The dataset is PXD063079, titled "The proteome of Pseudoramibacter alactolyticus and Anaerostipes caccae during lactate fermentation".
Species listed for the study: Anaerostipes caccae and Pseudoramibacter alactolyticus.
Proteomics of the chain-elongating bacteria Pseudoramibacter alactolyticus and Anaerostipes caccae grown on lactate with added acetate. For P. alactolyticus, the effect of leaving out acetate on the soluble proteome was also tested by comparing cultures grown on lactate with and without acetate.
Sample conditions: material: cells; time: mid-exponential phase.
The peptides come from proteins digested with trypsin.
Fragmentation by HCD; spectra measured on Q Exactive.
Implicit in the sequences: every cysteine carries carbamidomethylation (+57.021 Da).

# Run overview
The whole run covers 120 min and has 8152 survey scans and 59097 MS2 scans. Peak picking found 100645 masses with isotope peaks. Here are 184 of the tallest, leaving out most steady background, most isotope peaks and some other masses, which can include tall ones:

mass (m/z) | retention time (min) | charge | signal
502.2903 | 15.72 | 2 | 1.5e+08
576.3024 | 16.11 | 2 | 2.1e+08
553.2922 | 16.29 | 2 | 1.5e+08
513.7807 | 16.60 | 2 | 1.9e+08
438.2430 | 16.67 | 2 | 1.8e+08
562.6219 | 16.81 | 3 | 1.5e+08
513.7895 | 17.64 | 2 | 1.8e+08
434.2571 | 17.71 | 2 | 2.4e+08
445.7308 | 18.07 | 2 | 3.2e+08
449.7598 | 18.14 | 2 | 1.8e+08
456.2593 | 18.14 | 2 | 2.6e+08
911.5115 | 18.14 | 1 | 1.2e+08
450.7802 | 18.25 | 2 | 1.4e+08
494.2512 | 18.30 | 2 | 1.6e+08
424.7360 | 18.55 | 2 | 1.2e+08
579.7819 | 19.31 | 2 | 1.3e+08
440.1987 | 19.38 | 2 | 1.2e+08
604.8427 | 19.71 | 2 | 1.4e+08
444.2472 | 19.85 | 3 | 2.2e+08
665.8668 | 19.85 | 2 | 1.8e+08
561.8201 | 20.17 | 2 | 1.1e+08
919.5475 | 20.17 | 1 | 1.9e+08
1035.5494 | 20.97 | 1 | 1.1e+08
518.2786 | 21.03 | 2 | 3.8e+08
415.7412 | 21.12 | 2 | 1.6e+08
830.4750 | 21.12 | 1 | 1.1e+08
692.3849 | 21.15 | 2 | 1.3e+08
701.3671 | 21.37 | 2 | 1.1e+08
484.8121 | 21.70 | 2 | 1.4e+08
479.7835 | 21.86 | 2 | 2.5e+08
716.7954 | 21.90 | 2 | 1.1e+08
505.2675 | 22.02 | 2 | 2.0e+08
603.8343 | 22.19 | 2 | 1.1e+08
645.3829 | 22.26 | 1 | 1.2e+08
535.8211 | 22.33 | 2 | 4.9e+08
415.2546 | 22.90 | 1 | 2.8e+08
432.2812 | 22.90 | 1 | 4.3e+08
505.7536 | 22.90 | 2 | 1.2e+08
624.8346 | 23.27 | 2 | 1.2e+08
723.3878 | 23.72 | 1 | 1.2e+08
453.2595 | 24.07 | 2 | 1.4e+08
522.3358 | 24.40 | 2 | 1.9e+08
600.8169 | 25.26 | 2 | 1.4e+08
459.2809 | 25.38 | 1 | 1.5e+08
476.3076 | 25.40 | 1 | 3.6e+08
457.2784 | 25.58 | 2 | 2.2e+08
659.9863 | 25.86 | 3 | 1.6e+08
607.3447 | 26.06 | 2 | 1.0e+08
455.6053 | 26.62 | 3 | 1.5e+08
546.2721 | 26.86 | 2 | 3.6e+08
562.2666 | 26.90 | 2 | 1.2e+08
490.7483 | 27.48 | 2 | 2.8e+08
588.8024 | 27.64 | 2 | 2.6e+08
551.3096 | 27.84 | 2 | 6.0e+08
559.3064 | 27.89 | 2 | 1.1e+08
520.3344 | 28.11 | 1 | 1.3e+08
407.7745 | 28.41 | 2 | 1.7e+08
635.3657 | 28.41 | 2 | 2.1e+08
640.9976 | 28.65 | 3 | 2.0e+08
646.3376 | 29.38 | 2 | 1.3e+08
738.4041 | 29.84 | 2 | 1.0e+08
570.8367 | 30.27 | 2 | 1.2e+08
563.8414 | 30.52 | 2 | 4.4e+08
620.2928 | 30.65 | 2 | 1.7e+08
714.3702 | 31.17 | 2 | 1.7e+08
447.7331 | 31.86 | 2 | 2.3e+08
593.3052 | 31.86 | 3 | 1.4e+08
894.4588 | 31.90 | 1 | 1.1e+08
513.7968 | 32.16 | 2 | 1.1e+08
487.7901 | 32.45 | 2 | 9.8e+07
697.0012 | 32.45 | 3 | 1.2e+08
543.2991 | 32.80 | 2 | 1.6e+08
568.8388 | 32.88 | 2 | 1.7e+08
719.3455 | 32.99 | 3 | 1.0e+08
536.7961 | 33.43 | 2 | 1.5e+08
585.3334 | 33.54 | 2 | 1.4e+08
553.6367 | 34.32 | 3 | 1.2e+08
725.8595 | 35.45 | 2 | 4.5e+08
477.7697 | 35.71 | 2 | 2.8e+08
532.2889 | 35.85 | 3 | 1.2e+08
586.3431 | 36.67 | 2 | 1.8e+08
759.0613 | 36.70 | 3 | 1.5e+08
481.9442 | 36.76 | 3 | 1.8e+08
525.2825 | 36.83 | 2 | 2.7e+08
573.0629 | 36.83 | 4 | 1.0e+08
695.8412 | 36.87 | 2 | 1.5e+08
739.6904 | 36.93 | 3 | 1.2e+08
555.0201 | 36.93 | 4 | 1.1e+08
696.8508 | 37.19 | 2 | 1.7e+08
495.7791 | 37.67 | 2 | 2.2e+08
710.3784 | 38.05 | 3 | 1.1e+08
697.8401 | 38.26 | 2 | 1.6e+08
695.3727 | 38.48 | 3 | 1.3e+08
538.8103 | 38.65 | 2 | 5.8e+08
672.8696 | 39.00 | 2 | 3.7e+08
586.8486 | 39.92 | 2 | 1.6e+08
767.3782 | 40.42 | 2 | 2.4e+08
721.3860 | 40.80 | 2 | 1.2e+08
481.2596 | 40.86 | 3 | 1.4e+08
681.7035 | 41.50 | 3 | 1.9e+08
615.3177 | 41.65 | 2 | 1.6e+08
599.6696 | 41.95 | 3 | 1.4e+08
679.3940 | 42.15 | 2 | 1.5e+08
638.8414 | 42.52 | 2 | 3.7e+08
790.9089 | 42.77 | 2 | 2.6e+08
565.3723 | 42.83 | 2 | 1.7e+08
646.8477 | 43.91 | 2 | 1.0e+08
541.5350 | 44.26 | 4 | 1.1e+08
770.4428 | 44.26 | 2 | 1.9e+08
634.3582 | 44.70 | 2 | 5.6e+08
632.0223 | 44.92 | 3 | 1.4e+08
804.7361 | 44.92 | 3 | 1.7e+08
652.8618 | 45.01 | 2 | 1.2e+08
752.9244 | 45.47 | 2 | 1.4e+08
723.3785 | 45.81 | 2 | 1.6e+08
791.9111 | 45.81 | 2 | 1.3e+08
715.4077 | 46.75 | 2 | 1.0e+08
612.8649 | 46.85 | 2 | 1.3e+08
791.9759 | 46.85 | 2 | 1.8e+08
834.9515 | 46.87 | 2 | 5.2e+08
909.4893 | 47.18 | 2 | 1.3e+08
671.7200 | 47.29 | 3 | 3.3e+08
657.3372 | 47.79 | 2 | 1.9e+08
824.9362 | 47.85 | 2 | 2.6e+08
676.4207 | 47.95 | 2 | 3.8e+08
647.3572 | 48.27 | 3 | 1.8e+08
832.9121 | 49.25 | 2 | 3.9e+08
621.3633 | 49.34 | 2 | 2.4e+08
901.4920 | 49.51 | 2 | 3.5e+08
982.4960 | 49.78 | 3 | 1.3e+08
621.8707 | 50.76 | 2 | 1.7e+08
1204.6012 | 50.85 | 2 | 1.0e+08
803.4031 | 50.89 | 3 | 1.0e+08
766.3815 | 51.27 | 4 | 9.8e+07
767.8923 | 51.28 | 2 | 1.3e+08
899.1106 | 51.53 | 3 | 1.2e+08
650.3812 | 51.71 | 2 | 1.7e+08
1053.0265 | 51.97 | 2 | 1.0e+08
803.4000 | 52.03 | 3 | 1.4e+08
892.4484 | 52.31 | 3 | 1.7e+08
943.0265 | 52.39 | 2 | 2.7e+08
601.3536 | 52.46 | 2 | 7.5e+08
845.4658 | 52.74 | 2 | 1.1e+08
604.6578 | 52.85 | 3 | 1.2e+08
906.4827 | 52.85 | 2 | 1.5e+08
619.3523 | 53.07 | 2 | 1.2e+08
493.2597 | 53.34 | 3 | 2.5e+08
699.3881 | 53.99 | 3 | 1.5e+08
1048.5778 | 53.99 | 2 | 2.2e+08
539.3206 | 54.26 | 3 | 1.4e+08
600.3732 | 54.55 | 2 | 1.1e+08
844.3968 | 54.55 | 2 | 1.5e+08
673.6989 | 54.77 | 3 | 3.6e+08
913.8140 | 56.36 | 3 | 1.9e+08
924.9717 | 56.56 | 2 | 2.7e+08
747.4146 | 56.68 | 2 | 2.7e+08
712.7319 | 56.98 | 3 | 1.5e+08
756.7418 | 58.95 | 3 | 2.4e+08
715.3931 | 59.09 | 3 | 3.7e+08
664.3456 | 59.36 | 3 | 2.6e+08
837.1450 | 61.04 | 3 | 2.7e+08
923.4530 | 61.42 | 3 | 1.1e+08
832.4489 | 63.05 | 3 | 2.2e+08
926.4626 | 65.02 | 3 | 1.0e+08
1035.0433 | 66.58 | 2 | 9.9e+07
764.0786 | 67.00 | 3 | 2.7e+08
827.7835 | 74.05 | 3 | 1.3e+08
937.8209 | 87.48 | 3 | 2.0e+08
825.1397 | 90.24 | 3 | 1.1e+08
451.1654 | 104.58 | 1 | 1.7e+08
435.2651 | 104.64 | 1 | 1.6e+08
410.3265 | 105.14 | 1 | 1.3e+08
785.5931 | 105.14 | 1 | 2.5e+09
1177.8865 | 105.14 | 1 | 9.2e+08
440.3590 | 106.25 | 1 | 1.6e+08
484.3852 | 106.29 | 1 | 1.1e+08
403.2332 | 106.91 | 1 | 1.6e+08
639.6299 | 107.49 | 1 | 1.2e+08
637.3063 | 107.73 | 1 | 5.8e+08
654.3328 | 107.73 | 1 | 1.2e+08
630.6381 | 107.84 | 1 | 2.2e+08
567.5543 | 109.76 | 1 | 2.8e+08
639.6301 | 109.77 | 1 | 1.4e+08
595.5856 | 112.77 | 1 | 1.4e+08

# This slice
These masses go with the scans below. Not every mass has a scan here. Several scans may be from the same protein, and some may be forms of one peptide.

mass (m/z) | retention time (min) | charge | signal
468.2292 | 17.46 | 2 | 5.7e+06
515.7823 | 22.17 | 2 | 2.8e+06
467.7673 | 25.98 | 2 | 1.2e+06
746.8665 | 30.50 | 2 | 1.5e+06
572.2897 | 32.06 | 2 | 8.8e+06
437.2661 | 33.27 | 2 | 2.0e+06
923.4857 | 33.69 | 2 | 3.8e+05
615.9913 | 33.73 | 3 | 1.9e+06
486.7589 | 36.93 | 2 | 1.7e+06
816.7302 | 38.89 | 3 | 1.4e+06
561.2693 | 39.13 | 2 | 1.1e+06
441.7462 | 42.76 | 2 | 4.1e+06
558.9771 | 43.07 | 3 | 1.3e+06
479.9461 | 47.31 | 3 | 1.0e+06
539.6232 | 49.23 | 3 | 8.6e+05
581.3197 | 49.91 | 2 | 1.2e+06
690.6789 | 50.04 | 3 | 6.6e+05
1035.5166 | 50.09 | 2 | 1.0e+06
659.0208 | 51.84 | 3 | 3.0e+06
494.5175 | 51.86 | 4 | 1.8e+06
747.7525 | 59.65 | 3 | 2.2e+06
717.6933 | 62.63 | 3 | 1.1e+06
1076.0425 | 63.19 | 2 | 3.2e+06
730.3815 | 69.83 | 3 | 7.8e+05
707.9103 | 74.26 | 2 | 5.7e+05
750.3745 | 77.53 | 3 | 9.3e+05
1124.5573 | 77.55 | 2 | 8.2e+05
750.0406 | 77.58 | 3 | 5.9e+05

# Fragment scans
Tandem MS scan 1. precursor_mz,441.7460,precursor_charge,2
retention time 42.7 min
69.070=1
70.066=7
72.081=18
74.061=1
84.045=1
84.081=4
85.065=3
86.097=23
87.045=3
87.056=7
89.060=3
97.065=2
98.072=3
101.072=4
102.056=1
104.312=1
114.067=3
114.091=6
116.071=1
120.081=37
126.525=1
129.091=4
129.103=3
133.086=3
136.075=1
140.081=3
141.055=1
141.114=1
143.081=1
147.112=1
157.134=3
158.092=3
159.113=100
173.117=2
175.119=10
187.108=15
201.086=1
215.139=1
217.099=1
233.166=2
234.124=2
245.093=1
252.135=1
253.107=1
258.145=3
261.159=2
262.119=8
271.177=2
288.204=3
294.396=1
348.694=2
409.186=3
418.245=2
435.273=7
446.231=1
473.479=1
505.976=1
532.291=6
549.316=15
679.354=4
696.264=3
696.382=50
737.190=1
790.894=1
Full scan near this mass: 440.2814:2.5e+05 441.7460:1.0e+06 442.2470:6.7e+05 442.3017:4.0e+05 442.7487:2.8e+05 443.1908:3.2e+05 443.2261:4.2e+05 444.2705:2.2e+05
Peaks accounted for:
m/z 159.11: a2
m/z 696.38: y5
m/z 120.08: F immonium
m/z 86.10: L/I immonium
m/z 72.08: V immonium
m/z 549.32: y4
m/z 187.11: b2
m/z 175.12: y1
m/z 262.12: FN internal
m/z 87.06: N immonium
m/z 435.27: y3
m/z 532.29: y4-NH3
m/z 679.35: y5-NH3
m/z 409.19: FNF internal
m/z 288.20: y2
m/z 158.09: y1-NH3
m/z 234.12: FN-CO internal
m/z 418.25: y3-NH3
m/z 271.18: y2-NH3
m/z 233.17: FL-CO internal
m/z 261.16: FL internal
m/z 348.69: y5(2+)
Ranked matches: {"SVFNFLR": "firm"}
Protein: Uncharacterized protein (ANACAC_02885, B0MHC3, Anaerostipes caccae)

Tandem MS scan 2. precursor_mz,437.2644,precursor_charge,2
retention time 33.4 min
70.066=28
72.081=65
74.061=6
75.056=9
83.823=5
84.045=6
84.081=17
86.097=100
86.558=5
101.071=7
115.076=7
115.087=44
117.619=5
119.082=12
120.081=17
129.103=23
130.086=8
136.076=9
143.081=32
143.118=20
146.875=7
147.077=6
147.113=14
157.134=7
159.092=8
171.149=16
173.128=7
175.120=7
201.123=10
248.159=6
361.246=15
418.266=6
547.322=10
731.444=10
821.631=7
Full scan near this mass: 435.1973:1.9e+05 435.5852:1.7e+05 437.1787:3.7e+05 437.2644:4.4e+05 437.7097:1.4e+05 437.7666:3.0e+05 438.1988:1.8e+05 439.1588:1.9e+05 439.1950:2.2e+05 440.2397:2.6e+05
Peaks accounted for:
m/z 86.10: L/I immonium
m/z 115.09: a2
m/z 143.08: b2
m/z 129.10: y1-H2O
m/z 84.08: K-NH3 immonium
m/z 361.25: y3
m/z 147.11: y1
m/z 547.32: y4
m/z 731.44: y6
m/z 159.09: W immonium
m/z 130.09: y1-NH3
m/z 74.06: T immonium
Ranked matches: {"AAALWTLK": "fair"}
Protein: Valine--tRNA ligase (valS, B0M9F8, Anaerostipes caccae), if the peptide is right

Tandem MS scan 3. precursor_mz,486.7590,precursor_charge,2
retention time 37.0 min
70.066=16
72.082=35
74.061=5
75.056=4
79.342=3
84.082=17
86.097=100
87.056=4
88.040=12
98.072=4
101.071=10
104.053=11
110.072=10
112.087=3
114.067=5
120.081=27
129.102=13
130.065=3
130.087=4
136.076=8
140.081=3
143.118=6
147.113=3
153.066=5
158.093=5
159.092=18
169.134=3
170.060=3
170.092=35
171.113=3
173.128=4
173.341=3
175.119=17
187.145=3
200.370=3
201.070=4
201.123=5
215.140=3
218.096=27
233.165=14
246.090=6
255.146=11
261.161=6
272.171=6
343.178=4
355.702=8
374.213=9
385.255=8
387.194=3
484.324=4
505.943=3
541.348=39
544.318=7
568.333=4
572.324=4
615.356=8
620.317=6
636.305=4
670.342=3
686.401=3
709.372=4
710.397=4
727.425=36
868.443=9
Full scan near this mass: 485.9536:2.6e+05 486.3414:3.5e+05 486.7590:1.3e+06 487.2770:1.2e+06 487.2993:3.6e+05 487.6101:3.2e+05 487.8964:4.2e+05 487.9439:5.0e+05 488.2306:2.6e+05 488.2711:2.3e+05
Peaks accounted for:
m/z 86.10: L/I immonium
m/z 541.35: y5
m/z 727.43: y6
m/z 72.08: V immonium
m/z 218.10: a2
m/z 159.09: W immonium
m/z 175.12: y1
m/z 70.07: P immonium
m/z 104.05: M immonium
m/z 255.15: y2-NH3
m/z 355.70: y6-NH3(2+)
m/z 385.26: y3
m/z 272.17: y2
m/z 246.09: b2
m/z 158.09: y1-NH3
m/z 484.32: y4
m/z 343.18: WGV internal
m/z 710.40: y6-NH3
m/z 87.06: a1
m/z 112.09: R-NH3 immonium
Ranked matches: {"NMWGVLPR": "firm"}
Protein: Uncharacterized protein (ANACAC_02885, B0MHC3, Anaerostipes caccae)

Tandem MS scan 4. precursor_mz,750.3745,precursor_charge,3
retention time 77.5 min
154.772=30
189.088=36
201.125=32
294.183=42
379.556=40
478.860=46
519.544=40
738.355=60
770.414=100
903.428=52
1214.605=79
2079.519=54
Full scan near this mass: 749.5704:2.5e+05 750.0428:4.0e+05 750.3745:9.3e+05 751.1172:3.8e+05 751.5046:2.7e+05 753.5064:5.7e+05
Peaks accounted for:
m/z 770.41: y6
m/z 1214.61: y10
m/z 903.43: b9-H2O
m/z 294.18: y2
m/z 189.09: a2
m/z 201.13: SI internal
Ranked matches: {"DTGSFNVSILSEEVTFDIFK as its M+1 isotope": "tentative"}
Protein: Rubredoxin (ANACAC_00413, B0MA39, Anaerostipes caccae), if the peptide is right

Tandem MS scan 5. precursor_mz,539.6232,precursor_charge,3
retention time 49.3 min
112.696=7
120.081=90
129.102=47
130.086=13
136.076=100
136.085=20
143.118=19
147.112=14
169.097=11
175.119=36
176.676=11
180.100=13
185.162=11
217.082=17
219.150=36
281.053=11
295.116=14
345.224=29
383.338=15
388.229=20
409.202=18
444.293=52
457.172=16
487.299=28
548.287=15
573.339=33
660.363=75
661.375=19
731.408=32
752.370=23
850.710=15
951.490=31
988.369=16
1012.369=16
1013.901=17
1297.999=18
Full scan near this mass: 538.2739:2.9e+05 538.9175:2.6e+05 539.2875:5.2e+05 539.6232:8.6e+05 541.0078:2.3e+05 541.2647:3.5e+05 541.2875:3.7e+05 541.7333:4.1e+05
Peaks accounted for:
m/z 136.08: Y immonium
m/z 120.08: F immonium
m/z 660.36: y6
m/z 444.29: y4
m/z 175.12: y1
m/z 219.15: a2
m/z 573.34: y5
m/z 731.41: y7
m/z 951.49: y9
m/z 345.22: y3
m/z 217.08: SE internal
Ranked matches: {"VFFGTLGYASEVAVR as its M+1 isotope": "firm"}
Protein: Valine--tRNA ligase (valS, B0M9F8, Anaerostipes caccae)

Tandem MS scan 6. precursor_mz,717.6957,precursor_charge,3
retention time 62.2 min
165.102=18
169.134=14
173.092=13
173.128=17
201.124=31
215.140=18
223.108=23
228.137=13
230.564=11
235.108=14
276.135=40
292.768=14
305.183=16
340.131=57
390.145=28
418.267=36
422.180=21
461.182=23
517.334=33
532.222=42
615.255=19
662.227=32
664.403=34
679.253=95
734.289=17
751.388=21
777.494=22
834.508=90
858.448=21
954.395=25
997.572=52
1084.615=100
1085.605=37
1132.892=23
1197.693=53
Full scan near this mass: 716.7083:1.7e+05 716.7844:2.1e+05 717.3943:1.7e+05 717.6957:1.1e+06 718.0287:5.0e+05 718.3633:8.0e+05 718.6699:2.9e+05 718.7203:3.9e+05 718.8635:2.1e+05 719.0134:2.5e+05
Peaks accounted for:
m/z 1084.62: y10
m/z 679.25: b6
m/z 834.51: y8
m/z 1197.69: y11
m/z 997.57: y9
m/z 532.22: b5
m/z 276.14: FQ internal
m/z 418.27: y4
m/z 664.40: y6
m/z 517.33: y5
m/z 662.23: b6-NH3
m/z 201.12: y2-NH3
m/z 390.15: b3
m/z 954.40: b8
m/z 461.18: b4
m/z 777.49: y7
m/z 615.26: b6-CH4SO
m/z 305.18: y3
Ranked matches: {"M[Oxidation]NQAAM[Oxidation]FQLSYGLFVLSAK": "firm"}
Protein: Rubredoxin (ANACAC_00413, B0MA39, Anaerostipes caccae)

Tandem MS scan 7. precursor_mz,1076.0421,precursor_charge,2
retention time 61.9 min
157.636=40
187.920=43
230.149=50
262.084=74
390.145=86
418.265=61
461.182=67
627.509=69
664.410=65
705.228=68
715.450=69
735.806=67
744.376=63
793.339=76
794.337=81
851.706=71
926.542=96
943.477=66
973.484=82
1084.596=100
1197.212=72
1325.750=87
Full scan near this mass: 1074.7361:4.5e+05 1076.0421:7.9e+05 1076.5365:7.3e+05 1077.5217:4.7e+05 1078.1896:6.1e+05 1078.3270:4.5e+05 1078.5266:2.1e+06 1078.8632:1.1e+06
Same neutral mass as scan 6, at another charge and at about the same time. The peaks in common include scan 6's b3, b4, y4, y6 and y10.
Peaks accounted for:
m/z 1084.60: y10
m/z 1325.75: y12
m/z 390.15: b3
m/z 262.08: b2
m/z 461.18: b4
m/z 664.41: y6
m/z 418.27: y4
Ranked matches: {"M[Oxidation]NQAAM[Oxidation]FQLSYGLFVLSAK": "good"}
Protein: Rubredoxin (ANACAC_00413, B0MA39, Anaerostipes caccae)

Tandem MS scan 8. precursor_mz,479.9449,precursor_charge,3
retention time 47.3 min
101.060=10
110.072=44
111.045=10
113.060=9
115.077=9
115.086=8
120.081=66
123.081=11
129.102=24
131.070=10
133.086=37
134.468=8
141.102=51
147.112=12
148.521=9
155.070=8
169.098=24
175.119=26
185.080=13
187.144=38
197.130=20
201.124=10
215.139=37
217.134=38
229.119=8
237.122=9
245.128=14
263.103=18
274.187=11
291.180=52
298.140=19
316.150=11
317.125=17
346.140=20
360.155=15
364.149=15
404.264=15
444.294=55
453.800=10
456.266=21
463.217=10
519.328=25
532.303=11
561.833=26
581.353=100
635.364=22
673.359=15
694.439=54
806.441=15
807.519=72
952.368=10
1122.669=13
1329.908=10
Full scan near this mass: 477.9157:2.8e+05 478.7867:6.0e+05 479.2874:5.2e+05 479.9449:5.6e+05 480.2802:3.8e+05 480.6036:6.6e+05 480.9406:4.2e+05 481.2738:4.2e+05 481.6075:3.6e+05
Peaks accounted for:
m/z 581.35: y5
m/z 807.52: y7
m/z 120.08: F immonium
m/z 444.29: y4
m/z 694.44: y6
m/z 291.18: y5(2+)
m/z 141.10: a2
m/z 110.07: H immonium
m/z 217.13: PF-CO internal
m/z 561.83: y10(2+)
m/z 175.12: y1
m/z 169.10: b2
m/z 635.36: y11(2+)
m/z 456.27: y12(3+)
m/z 346.14: FDT-H2O internal
m/z 298.14: DTV-H2O internal
m/z 263.10: FD internal
m/z 404.26: y7(2+)
m/z 364.15: FDT internal
m/z 673.36: PFDTVL internal
m/z 360.16: PFD internal
m/z 245.13: PF internal
m/z 1122.67: y10
m/z 316.15: DTV internal
m/z 274.19: y2
m/z 453.80: y8(2+)
m/z 463.22: FDTV internal
m/z 201.12: TV internal
Ranked matches: {"APFDTVLIHGLVR": "firm"}
Protein: Valine--tRNA ligase (valS, B0M9F8, Anaerostipes caccae)

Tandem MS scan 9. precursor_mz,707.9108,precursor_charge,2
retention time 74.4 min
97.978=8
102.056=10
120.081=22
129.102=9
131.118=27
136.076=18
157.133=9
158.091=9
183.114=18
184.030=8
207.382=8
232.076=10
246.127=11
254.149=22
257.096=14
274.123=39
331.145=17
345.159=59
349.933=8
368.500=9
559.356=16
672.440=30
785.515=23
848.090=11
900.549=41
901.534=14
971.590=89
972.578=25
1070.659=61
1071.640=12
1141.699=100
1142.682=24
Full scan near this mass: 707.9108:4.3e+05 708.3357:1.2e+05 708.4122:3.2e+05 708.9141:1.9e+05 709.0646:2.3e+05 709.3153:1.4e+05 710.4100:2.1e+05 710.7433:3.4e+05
Peaks accounted for:
m/z 1141.70: y11
m/z 971.59: y9
m/z 1070.66: y10
m/z 345.16: b3
m/z 900.55: y8
m/z 274.12: b2
m/z 672.44: y6
m/z 331.15: CAV internal
m/z 559.36: y5
m/z 246.13: a2
m/z 232.08: CA internal
m/z 158.09: y1-NH3
Ranked matches: {"ICAVADIISALIR": "firm"}
Protein: HDIG domain protein (ANACAC_01365, B0MCS3, Anaerostipes caccae)

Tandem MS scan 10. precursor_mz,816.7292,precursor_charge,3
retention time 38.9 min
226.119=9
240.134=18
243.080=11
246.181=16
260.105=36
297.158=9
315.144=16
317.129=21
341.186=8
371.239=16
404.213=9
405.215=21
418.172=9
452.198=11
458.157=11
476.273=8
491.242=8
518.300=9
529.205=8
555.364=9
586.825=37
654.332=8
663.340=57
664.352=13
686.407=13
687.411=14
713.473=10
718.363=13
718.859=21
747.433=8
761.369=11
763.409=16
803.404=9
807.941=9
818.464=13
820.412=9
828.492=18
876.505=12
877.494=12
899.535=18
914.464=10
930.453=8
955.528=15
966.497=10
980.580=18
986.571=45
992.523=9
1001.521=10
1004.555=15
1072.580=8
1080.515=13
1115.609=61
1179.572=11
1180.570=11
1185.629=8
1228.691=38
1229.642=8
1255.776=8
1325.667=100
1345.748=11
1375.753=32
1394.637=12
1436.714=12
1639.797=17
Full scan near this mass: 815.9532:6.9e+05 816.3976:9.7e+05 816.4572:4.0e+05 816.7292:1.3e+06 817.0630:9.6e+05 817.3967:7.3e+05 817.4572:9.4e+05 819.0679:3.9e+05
Peaks accounted for:
m/z 1325.67: y13
m/z 663.34: y13(2+)
m/z 260.11: b2
m/z 718.86: y14-NH3(2+)
m/z 317.13: b3
m/z 1639.80: y15
m/z 246.18: y2
m/z 955.53: y9
m/z 718.36: y14-H2O(2+)
m/z 818.46: y8
m/z 1436.71: y14-NH3
m/z 243.08: b2-NH3
m/z 820.41: y15(2+)
m/z 747.43: y7
m/z 654.33: y13-H2O(2+)
m/z 476.27: y4
Ranked matches: {"MQGYNTLWQPGTDHASIATEVK as its M+1 isotope": "good"}
Protein: Valine--tRNA ligase (valS, B0M9F8, Anaerostipes caccae)

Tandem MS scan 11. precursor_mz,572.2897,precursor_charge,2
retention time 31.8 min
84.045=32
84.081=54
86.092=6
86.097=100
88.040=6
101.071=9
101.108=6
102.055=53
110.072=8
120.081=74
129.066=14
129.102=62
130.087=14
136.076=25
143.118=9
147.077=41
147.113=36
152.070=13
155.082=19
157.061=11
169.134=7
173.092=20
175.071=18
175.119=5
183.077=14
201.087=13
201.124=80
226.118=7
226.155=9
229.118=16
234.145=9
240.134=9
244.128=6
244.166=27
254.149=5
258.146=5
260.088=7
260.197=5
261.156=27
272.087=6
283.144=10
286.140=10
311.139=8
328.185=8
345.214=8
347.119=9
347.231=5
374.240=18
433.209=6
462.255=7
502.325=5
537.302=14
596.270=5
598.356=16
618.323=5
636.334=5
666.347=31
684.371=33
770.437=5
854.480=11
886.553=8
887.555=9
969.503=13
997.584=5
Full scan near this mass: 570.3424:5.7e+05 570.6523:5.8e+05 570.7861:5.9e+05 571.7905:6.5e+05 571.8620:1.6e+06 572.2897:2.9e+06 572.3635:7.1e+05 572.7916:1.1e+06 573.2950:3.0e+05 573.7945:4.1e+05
Peaks accounted for:
m/z 86.10: L/I immonium
m/z 120.08: F immonium
m/z 129.10: y1-H2O
m/z 84.08: K-NH3 immonium
m/z 147.08: a2
m/z 147.11: y1
m/z 684.37: y5
m/z 261.16: y2
m/z 136.08: Y immonium
m/z 175.07: b2
m/z 374.24: y3
m/z 130.09: y1-NH3
m/z 537.30: y4
m/z 969.50: y8
m/z 157.06: b2-H2O
m/z 854.48: y7
m/z 283.14: FY-CO internal
m/z 286.14: N[Deamidated]GI internal
m/z 347.12: b4
m/z 311.14: FY internal
m/z 260.09: SN[Deamidated]G internal
m/z 272.09: b3-H2O
m/z 433.21: N[Deamidated]GIF internal
m/z 101.11: K immonium
m/z 244.13: y2-NH3
Ranked matches: {"SSN[Deamidated]GIFYLNK": "firm"}
Protein: Rubredoxin (ANACAC_00413, B0MA39, Anaerostipes caccae)

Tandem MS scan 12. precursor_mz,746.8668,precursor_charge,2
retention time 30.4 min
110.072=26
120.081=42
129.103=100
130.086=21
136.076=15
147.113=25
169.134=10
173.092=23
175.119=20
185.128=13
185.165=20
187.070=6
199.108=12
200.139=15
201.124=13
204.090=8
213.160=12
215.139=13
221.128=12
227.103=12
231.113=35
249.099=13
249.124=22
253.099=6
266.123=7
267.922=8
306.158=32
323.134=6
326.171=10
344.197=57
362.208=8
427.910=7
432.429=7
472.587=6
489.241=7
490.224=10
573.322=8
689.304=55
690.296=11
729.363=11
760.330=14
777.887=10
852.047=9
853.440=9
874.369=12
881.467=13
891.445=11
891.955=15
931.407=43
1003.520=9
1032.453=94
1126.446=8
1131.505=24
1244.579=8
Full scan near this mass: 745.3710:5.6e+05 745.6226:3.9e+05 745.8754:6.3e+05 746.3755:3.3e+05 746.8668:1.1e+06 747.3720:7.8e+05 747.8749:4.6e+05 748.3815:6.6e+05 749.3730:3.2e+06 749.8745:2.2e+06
Peaks accounted for:
m/z 1032.45: y10
m/z 344.20: b3-H2O
m/z 689.30: y6
m/z 931.41: y9
m/z 120.08: F immonium
m/z 231.11: b2-H2O
m/z 306.16: y2
m/z 249.12: b2
m/z 185.17: LV-CO internal
m/z 175.12: y1
m/z 215.14: TL internal
m/z 201.12: VT internal
m/z 213.16: LV internal
m/z 221.13: a2
m/z 362.21: b3
Ranked matches: {"FTLVTGNAPGNDMR": "firm"}
Protein: Valine--tRNA ligase (valS, B0M9F8, Anaerostipes caccae)

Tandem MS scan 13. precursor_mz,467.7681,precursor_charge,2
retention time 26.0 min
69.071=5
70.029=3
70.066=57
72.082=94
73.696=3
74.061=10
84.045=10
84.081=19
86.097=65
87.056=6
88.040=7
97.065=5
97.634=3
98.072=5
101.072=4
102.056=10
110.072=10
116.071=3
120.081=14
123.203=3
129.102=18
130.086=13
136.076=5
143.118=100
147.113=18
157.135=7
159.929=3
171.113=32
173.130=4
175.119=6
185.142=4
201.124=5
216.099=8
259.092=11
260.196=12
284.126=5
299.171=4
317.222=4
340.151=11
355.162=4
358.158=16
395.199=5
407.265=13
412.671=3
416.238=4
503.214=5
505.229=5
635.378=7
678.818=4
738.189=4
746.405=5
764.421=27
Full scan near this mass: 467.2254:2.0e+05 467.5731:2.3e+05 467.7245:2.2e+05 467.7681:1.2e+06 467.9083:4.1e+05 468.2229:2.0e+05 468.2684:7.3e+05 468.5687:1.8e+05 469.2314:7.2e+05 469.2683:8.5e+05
Peaks accounted for:
m/z 143.12: a2
m/z 72.08: V immonium
m/z 86.10: L/I immonium
m/z 171.11: b2
m/z 764.42: y6
m/z 84.08: K-NH3 immonium
m/z 129.10: y1-H2O
m/z 147.11: y1
m/z 358.16: VEE internal
m/z 120.08: F immonium
m/z 407.27: y3
m/z 130.09: y1-NH3
m/z 260.20: y2
m/z 259.09: EE internal
m/z 340.15: VEE-H2O internal
m/z 102.06: E immonium
m/z 84.05: E-H2O immonium
m/z 635.38: y5
m/z 505.23: EEVF internal
m/z 746.41: y6-H2O
Ranked matches: {"AVEEVFIK": "firm"}
Protein: Valine--tRNA ligase (valS, B0M9F8, Anaerostipes caccae)

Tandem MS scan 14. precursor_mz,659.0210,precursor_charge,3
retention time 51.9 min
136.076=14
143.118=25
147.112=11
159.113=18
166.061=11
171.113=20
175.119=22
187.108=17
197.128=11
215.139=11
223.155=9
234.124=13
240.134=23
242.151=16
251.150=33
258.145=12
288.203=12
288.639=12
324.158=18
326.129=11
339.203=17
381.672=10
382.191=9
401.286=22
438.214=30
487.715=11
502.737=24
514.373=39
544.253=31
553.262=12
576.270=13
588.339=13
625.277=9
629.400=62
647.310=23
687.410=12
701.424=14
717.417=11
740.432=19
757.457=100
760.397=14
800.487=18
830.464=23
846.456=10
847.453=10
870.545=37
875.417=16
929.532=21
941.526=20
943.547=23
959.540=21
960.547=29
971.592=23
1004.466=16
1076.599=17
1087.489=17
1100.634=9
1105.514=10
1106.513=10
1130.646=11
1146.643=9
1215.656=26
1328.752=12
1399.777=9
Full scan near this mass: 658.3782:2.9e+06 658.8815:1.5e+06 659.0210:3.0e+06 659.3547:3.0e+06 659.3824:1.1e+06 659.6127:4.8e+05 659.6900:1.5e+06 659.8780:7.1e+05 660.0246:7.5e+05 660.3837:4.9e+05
Peaks accounted for:
m/z 757.46: y6
m/z 629.40: y5
m/z 514.37: y4
m/z 870.55: y7
m/z 251.15: b2
m/z 544.25: b10-H2O(2+)
m/z 438.21: b8(2+)
m/z 1215.66: y10
m/z 502.74: b9(2+)
m/z 971.59: y8
m/z 647.31: b6
m/z 175.12: y1
m/z 401.29: y3
m/z 740.43: y6-NH3
m/z 324.16: b6(2+)
m/z 1087.49: b10-H2O
m/z 1004.47: b9
m/z 875.42: b8
m/z 760.40: b7
m/z 576.27: b5
m/z 288.64: b5(2+)
m/z 1328.75: y11
m/z 288.20: y2
m/z 553.26: b10(2+)
m/z 326.13: HMG internal
m/z 197.13: TL-H2O internal
m/z 215.14: TL internal
m/z 1106.51: b10 13C
m/z 1105.51: b10
m/z 223.16: a2
m/z 1100.63: y9
m/z 1399.78: y12
m/z 382.19: b3
Ranked matches: {"LHMGHALDETLQDILIR": "firm"}
Protein: Valine--tRNA ligase (valS, B0M9F8, Anaerostipes caccae)
Looks chimeric with: GALFEIEAVAAVK [z=2] - y1 147.11, b3 242.15, y8 800.49, y9 929.53, y10 1076.60

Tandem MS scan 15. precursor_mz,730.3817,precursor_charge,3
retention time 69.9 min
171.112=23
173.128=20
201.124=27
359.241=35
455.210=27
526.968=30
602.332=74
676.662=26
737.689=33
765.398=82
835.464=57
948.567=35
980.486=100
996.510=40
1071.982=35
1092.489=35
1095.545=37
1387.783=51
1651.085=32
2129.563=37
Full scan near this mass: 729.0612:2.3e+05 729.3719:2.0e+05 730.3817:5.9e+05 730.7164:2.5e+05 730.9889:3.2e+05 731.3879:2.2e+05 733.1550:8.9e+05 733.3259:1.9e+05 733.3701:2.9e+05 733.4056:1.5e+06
Peaks accounted for:
m/z 980.49: y9
m/z 765.40: y7
m/z 602.33: y6
m/z 996.51: b10
m/z 359.24: y3
m/z 201.12: b2
m/z 171.11: LG internal
m/z 173.13: a2
Ranked matches: {"SLGNGIDPLEVISQYGADALR as its M+1 isotope": "good"}
Protein: Valine--tRNA ligase (valS, B0M9F8, Anaerostipes caccae)

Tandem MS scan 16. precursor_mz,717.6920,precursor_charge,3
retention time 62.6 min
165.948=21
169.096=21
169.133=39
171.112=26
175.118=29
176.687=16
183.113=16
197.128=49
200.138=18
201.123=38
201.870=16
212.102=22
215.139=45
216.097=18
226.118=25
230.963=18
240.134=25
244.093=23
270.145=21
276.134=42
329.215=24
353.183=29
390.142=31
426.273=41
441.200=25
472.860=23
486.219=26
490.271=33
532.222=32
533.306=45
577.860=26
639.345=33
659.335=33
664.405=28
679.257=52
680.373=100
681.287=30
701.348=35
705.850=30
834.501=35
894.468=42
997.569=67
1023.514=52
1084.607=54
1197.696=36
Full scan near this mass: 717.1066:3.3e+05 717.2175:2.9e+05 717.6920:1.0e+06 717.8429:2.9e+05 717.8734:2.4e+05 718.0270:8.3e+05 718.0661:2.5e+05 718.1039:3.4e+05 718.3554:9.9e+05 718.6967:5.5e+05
The same precursor as scan 6 and at about the same time. Recurring here: scan 6's b3, b5, b6, y6, y8, y9, y10 and y11.
Peaks accounted for:
m/z 997.57: y9
m/z 1084.61: y10
m/z 679.26: b6
m/z 201.12: y2-NH3
m/z 1197.70: y11
m/z 834.50: y8
m/z 532.22: b5
m/z 390.14: b3
m/z 664.41: y6
m/z 200.14: y2-H2O
Ranked matches: {"M[Oxidation]NQAAM[Oxidation]FQLSYGLFVLSAK": "good"}
Protein: Rubredoxin (ANACAC_00413, B0MA39, Anaerostipes caccae)

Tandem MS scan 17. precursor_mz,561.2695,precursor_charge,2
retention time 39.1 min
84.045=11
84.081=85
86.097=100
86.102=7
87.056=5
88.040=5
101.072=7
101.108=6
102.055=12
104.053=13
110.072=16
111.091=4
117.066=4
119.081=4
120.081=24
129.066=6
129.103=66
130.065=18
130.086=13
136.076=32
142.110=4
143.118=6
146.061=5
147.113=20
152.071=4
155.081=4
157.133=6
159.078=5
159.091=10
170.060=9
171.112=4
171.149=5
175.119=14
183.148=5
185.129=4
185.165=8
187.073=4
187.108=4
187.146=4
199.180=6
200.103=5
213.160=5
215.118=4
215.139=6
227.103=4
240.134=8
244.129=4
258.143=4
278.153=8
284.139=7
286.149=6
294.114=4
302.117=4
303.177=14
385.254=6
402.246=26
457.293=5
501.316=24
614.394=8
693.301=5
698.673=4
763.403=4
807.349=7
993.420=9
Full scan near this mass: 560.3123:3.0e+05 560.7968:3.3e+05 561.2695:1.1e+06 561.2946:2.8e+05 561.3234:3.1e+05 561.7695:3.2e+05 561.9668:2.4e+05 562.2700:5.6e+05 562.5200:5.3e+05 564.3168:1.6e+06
Peaks accounted for:
m/z 84.08: K-NH3 immonium
m/z 129.10: y1-H2O
m/z 147.11: y1
m/z 130.09: y1-NH3
m/z 104.05: M immonium
m/z 159.09: W immonium
m/z 993.42: y7
m/z 278.15: y2
m/z 807.35: y6
m/z 101.11: a1
m/z 88.04: D immonium
Ranked matches: {"KWDMPWMK": "good"}
Protein: Uncharacterized protein (ANACAC_02885, B0MHC3, Anaerostipes caccae)

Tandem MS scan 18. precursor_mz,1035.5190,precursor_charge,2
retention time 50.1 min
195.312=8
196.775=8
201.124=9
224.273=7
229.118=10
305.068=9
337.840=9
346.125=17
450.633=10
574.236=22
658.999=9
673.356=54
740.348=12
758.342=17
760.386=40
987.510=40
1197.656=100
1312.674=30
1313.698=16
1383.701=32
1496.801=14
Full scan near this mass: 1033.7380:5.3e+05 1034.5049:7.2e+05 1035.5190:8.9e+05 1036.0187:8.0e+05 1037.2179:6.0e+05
Peaks accounted for:
m/z 1197.66: y12
m/z 673.36: y6
m/z 760.39: y7
m/z 987.51: y10
m/z 1383.70: y14
m/z 1312.67: y13
m/z 574.24: b5
m/z 346.13: SEE internal
m/z 1496.80: y15
m/z 740.35: b7-H2O
m/z 229.12: b2
m/z 201.12: a2
Ranked matches: {"DLSEELADPLGAVSPTAEQK": "good"}
Protein: Uncharacterized protein (ANACAC_02885, B0MHC3, Anaerostipes caccae)

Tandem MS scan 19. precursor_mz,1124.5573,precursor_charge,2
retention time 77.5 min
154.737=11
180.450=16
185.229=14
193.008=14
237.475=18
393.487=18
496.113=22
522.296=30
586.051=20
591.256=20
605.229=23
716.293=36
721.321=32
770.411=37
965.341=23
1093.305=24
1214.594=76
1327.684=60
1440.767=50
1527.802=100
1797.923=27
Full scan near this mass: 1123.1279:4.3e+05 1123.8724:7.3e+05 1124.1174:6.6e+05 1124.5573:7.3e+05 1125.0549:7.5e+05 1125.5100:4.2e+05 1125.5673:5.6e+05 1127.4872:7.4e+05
Peaks accounted for:
m/z 1527.80: y13
m/z 1214.59: y10
m/z 1327.68: y11
m/z 1440.77: y12
m/z 770.41: y6
m/z 721.32: b7
m/z 522.30: y4
m/z 605.23: b6-NH3
Ranked matches: {"DTGSFNVSILSEEVTFDIFK": "good"}
Protein: Rubredoxin (ANACAC_00413, B0MA39, Anaerostipes caccae)

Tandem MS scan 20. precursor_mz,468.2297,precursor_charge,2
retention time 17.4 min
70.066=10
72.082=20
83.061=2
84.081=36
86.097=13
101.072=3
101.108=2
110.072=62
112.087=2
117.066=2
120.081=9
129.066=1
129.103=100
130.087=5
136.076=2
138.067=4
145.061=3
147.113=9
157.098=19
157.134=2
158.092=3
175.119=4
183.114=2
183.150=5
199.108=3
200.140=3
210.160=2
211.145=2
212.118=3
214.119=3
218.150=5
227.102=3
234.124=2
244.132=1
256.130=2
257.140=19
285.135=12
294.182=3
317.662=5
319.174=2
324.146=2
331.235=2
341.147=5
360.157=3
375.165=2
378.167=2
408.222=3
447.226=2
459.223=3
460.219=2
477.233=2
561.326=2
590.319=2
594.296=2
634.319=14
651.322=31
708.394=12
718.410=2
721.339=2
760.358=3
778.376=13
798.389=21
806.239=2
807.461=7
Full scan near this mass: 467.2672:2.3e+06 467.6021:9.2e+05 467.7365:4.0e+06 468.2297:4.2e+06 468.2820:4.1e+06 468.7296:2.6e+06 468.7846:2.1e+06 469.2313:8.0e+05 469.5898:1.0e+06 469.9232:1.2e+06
Peaks accounted for:
m/z 110.07: H immonium
m/z 651.32: y6
m/z 798.39: y7
m/z 257.14: a2
m/z 285.14: b2
m/z 120.08: F immonium
m/z 175.12: y1
m/z 459.22: parent-H2O(2+)
m/z 101.07: Q immonium
m/z 158.09: y1-NH3
m/z 594.30: y5
m/z 447.23: y4
m/z 324.15: b3-H2O
m/z 112.09: R-NH3 immonium
m/z 319.17: y3
Ranked matches: {"HFGFQSGR": "firm"}
Protein: Rubredoxin (ANACAC_00413, B0MA39, Anaerostipes caccae)

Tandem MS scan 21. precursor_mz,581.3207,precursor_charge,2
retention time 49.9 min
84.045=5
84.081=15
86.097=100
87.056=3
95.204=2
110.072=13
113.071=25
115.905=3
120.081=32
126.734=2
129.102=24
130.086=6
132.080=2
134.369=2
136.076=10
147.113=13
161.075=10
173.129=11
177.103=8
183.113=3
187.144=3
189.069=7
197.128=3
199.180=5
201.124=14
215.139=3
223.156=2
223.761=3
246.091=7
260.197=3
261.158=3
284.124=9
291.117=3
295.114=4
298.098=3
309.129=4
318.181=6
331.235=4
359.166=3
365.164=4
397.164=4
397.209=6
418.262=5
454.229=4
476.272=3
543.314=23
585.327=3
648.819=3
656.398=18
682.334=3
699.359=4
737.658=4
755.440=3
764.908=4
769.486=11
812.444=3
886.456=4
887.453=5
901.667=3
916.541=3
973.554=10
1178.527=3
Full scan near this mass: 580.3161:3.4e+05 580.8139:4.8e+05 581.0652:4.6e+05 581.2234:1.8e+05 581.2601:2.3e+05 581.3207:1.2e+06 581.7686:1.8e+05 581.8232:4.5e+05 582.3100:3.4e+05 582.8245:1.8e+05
Peaks accounted for:
m/z 86.10: L/I immonium
m/z 120.08: F immonium
m/z 129.10: y1-H2O
m/z 543.31: y5
m/z 656.40: y6
m/z 84.08: K-NH3 immonium
m/z 147.11: y1
m/z 769.49: y7
m/z 161.08: a2
m/z 284.12: PDA internal
m/z 246.09: b3
m/z 189.07: b2
m/z 397.21: LPDA internal
m/z 130.09: y1-NH3
m/z 318.18: GFI internal
m/z 331.24: y3
m/z 260.20: y2
m/z 261.16: FI internal
Ranked matches: {"GMGFILPDALK": "firm"}
Protein: Triose-phosphate isomerase (tpiA, B0MHS7, Anaerostipes caccae)

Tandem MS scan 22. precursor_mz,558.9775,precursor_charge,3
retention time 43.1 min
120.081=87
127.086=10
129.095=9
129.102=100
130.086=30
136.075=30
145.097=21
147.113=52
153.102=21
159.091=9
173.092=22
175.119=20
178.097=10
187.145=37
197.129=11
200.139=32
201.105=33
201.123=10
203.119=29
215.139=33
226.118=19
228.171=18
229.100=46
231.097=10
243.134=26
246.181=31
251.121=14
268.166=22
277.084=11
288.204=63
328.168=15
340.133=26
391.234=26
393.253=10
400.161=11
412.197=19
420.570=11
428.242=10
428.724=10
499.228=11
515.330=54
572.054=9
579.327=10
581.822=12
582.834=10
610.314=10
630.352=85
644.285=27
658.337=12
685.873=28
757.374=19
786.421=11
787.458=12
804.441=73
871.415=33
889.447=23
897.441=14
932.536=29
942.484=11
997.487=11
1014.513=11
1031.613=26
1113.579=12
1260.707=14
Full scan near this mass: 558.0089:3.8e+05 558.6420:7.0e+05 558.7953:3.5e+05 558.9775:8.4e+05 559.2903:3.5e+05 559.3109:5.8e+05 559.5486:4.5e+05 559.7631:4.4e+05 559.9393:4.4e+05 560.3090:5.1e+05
Peaks accounted for:
m/z 129.10: y1-H2O
m/z 120.08: F immonium
m/z 630.35: y10(2+)
m/z 804.44: y6
m/z 147.11: y1
m/z 246.18: y2
m/z 130.09: y1-NH3
m/z 932.54: y7
m/z 685.87: y11-H2O(2+)
m/z 1031.61: y8
m/z 268.17: b3-H2O
m/z 173.09: b2
m/z 145.10: a2
m/z 412.20: PQW internal
m/z 228.17: y2-H2O
m/z 328.17: PMV internal
m/z 658.34: PQWFV internal
m/z 581.82: y9(2+)
m/z 197.13: y3(2+)
m/z 579.33: y4
m/z 393.25: y3
m/z 159.09: W immonium
Ranked matches: {"ATIEPMVKPQWFVK as its M+1 isotope": "firm"}
Protein: Valine--tRNA ligase (valS, B0M9F8, Anaerostipes caccae)

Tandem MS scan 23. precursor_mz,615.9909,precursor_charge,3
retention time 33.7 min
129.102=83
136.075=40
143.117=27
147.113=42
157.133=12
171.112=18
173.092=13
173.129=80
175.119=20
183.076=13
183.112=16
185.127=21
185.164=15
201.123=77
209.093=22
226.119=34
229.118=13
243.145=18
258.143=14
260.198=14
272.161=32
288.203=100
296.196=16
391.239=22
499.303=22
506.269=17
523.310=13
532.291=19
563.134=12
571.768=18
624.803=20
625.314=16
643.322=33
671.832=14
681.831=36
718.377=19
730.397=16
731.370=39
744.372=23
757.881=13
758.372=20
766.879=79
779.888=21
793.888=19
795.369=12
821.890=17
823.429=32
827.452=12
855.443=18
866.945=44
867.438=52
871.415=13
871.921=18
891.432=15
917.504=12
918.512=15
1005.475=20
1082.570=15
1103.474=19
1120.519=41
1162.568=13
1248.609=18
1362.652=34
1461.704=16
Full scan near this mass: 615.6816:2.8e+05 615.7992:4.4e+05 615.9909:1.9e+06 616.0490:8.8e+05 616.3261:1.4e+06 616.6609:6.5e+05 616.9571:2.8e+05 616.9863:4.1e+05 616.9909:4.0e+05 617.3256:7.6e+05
Peaks accounted for:
m/z 129.10: y1-H2O
m/z 173.13: a2
m/z 766.88: y13(2+)
m/z 201.12: b2
m/z 866.95: y15(2+)
m/z 147.11: y1
m/z 1120.52: y9
m/z 731.37: y12(2+)
m/z 681.83: y11(2+)
m/z 1362.65: y11
m/z 643.32: y5
m/z 272.16: SIA internal
m/z 823.43: y14(2+)
m/z 143.12: AV-CO internal
m/z 744.37: y6
m/z 391.24: y3
m/z 185.13: IA internal
m/z 624.80: y10(2+)
m/z 1005.48: y8
m/z 758.37: y13-NH3(2+)
m/z 793.89: b14(2+)
m/z 1103.47: y9-NH3
m/z 171.11: AV internal
m/z 243.15: NK internal
m/z 1248.61: y10
m/z 506.27: y4
m/z 1461.70: y12
m/z 625.31: y5-H2O
m/z 183.11: b2-H2O
m/z 296.20: b3-H2O
m/z 891.43: y7
m/z 260.20: y2
m/z 757.88: y13-H2O(2+)
m/z 157.13: IA-CO internal
Ranked matches: {"ISIAVNKDNFTHDMIK": "firm"}
Protein: Rubredoxin (ANACAC_00413, B0MA39, Anaerostipes caccae)

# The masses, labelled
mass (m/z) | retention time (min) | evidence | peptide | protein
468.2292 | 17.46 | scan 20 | HFGFQSGR | Rubredoxin (B0MA39)
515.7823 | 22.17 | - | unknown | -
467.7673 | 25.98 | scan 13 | AVEEVFIK | valS
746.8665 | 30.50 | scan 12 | FTLVTGNAPGNDMR | valS
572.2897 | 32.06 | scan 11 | SSN[Deamidated]GIFYLNK | Rubredoxin (B0MA39)
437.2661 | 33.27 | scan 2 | AAALWTLK (uncertain) | valS, if the peptide is right
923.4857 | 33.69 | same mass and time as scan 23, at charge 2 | ISIAVNKDNFTHDMIK | Rubredoxin (B0MA39)
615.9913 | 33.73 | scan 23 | ISIAVNKDNFTHDMIK | Rubredoxin (B0MA39)
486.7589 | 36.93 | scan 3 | NMWGVLPR | Uncharacterized protein (B0MHC3)
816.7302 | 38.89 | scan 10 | MQGYNTLWQPGTDHASIATEVK as its M+1 isotope | valS
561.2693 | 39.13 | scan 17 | KWDMPWMK | Uncharacterized protein (B0MHC3)
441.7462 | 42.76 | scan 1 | SVFNFLR | Uncharacterized protein (B0MHC3)
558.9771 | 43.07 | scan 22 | ATIEPMVKPQWFVK as its M+1 isotope | valS
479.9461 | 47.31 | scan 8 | APFDTVLIHGLVR | valS
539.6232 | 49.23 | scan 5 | VFFGTLGYASEVAVR as its M+1 isotope | valS
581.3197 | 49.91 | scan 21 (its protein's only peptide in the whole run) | GMGFILPDALK | tpiA (rests on one peptide)
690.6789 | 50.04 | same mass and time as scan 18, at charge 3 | DLSEELADPLGAVSPTAEQK | Uncharacterized protein (B0MHC3)
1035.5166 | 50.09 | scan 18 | DLSEELADPLGAVSPTAEQK | Uncharacterized protein (B0MHC3)
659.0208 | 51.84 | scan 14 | LHMGHALDETLQDILIR | valS
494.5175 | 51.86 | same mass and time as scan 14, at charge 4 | LHMGHALDETLQDILIR | valS
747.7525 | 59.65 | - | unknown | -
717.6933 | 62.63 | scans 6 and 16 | M[Oxidation]NQAAM[Oxidation]FQLSYGLFVLSAK | Rubredoxin (B0MA39)
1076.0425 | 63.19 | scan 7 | M[Oxidation]NQAAM[Oxidation]FQLSYGLFVLSAK | Rubredoxin (B0MA39)
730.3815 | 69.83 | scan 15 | SLGNGIDPLEVISQYGADALR as its M+1 isotope | valS
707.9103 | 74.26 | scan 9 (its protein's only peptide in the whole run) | ICAVADIISALIR | HDIG domain protein (B0MCS3) (rests on one peptide)
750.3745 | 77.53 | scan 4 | DTGSFNVSILSEEVTFDIFK as its M+1 isotope (uncertain) | Rubredoxin (B0MA39), if the peptide is right
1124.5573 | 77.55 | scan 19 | DTGSFNVSILSEEVTFDIFK | Rubredoxin (B0MA39)
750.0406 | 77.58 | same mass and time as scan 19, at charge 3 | DTGSFNVSILSEEVTFDIFK | Rubredoxin (B0MA39)

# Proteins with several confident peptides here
- Scans 1, 3, 17 and 18: 4 peptides of Uncharacterized protein (ANACAC_02885, B0MHC3, Anaerostipes caccae). These scans cover residues 188-215, 254-261 and 277-283 of its 362 residues.
- Scans 5, 8, 10, 12, 13, 14, 15 and 22: 8 peptides of Valine--tRNA ligase (valS, B0M9F8, Anaerostipes caccae). These scans cover residues 52-68, 72-93, 155-162, 351-364, 507-519, 529-563 and 770-784 of its 879 residues. Scan 2 may belong here too.
- Scans 6, 7, 11, 16, 19, 20 and 23: 5 peptides of Rubredoxin (ANACAC_00413, B0MA39, Anaerostipes caccae). These scans cover residues 1-19, 42-85 and 99-108 of its 201 residues. Scan 4 may belong here too.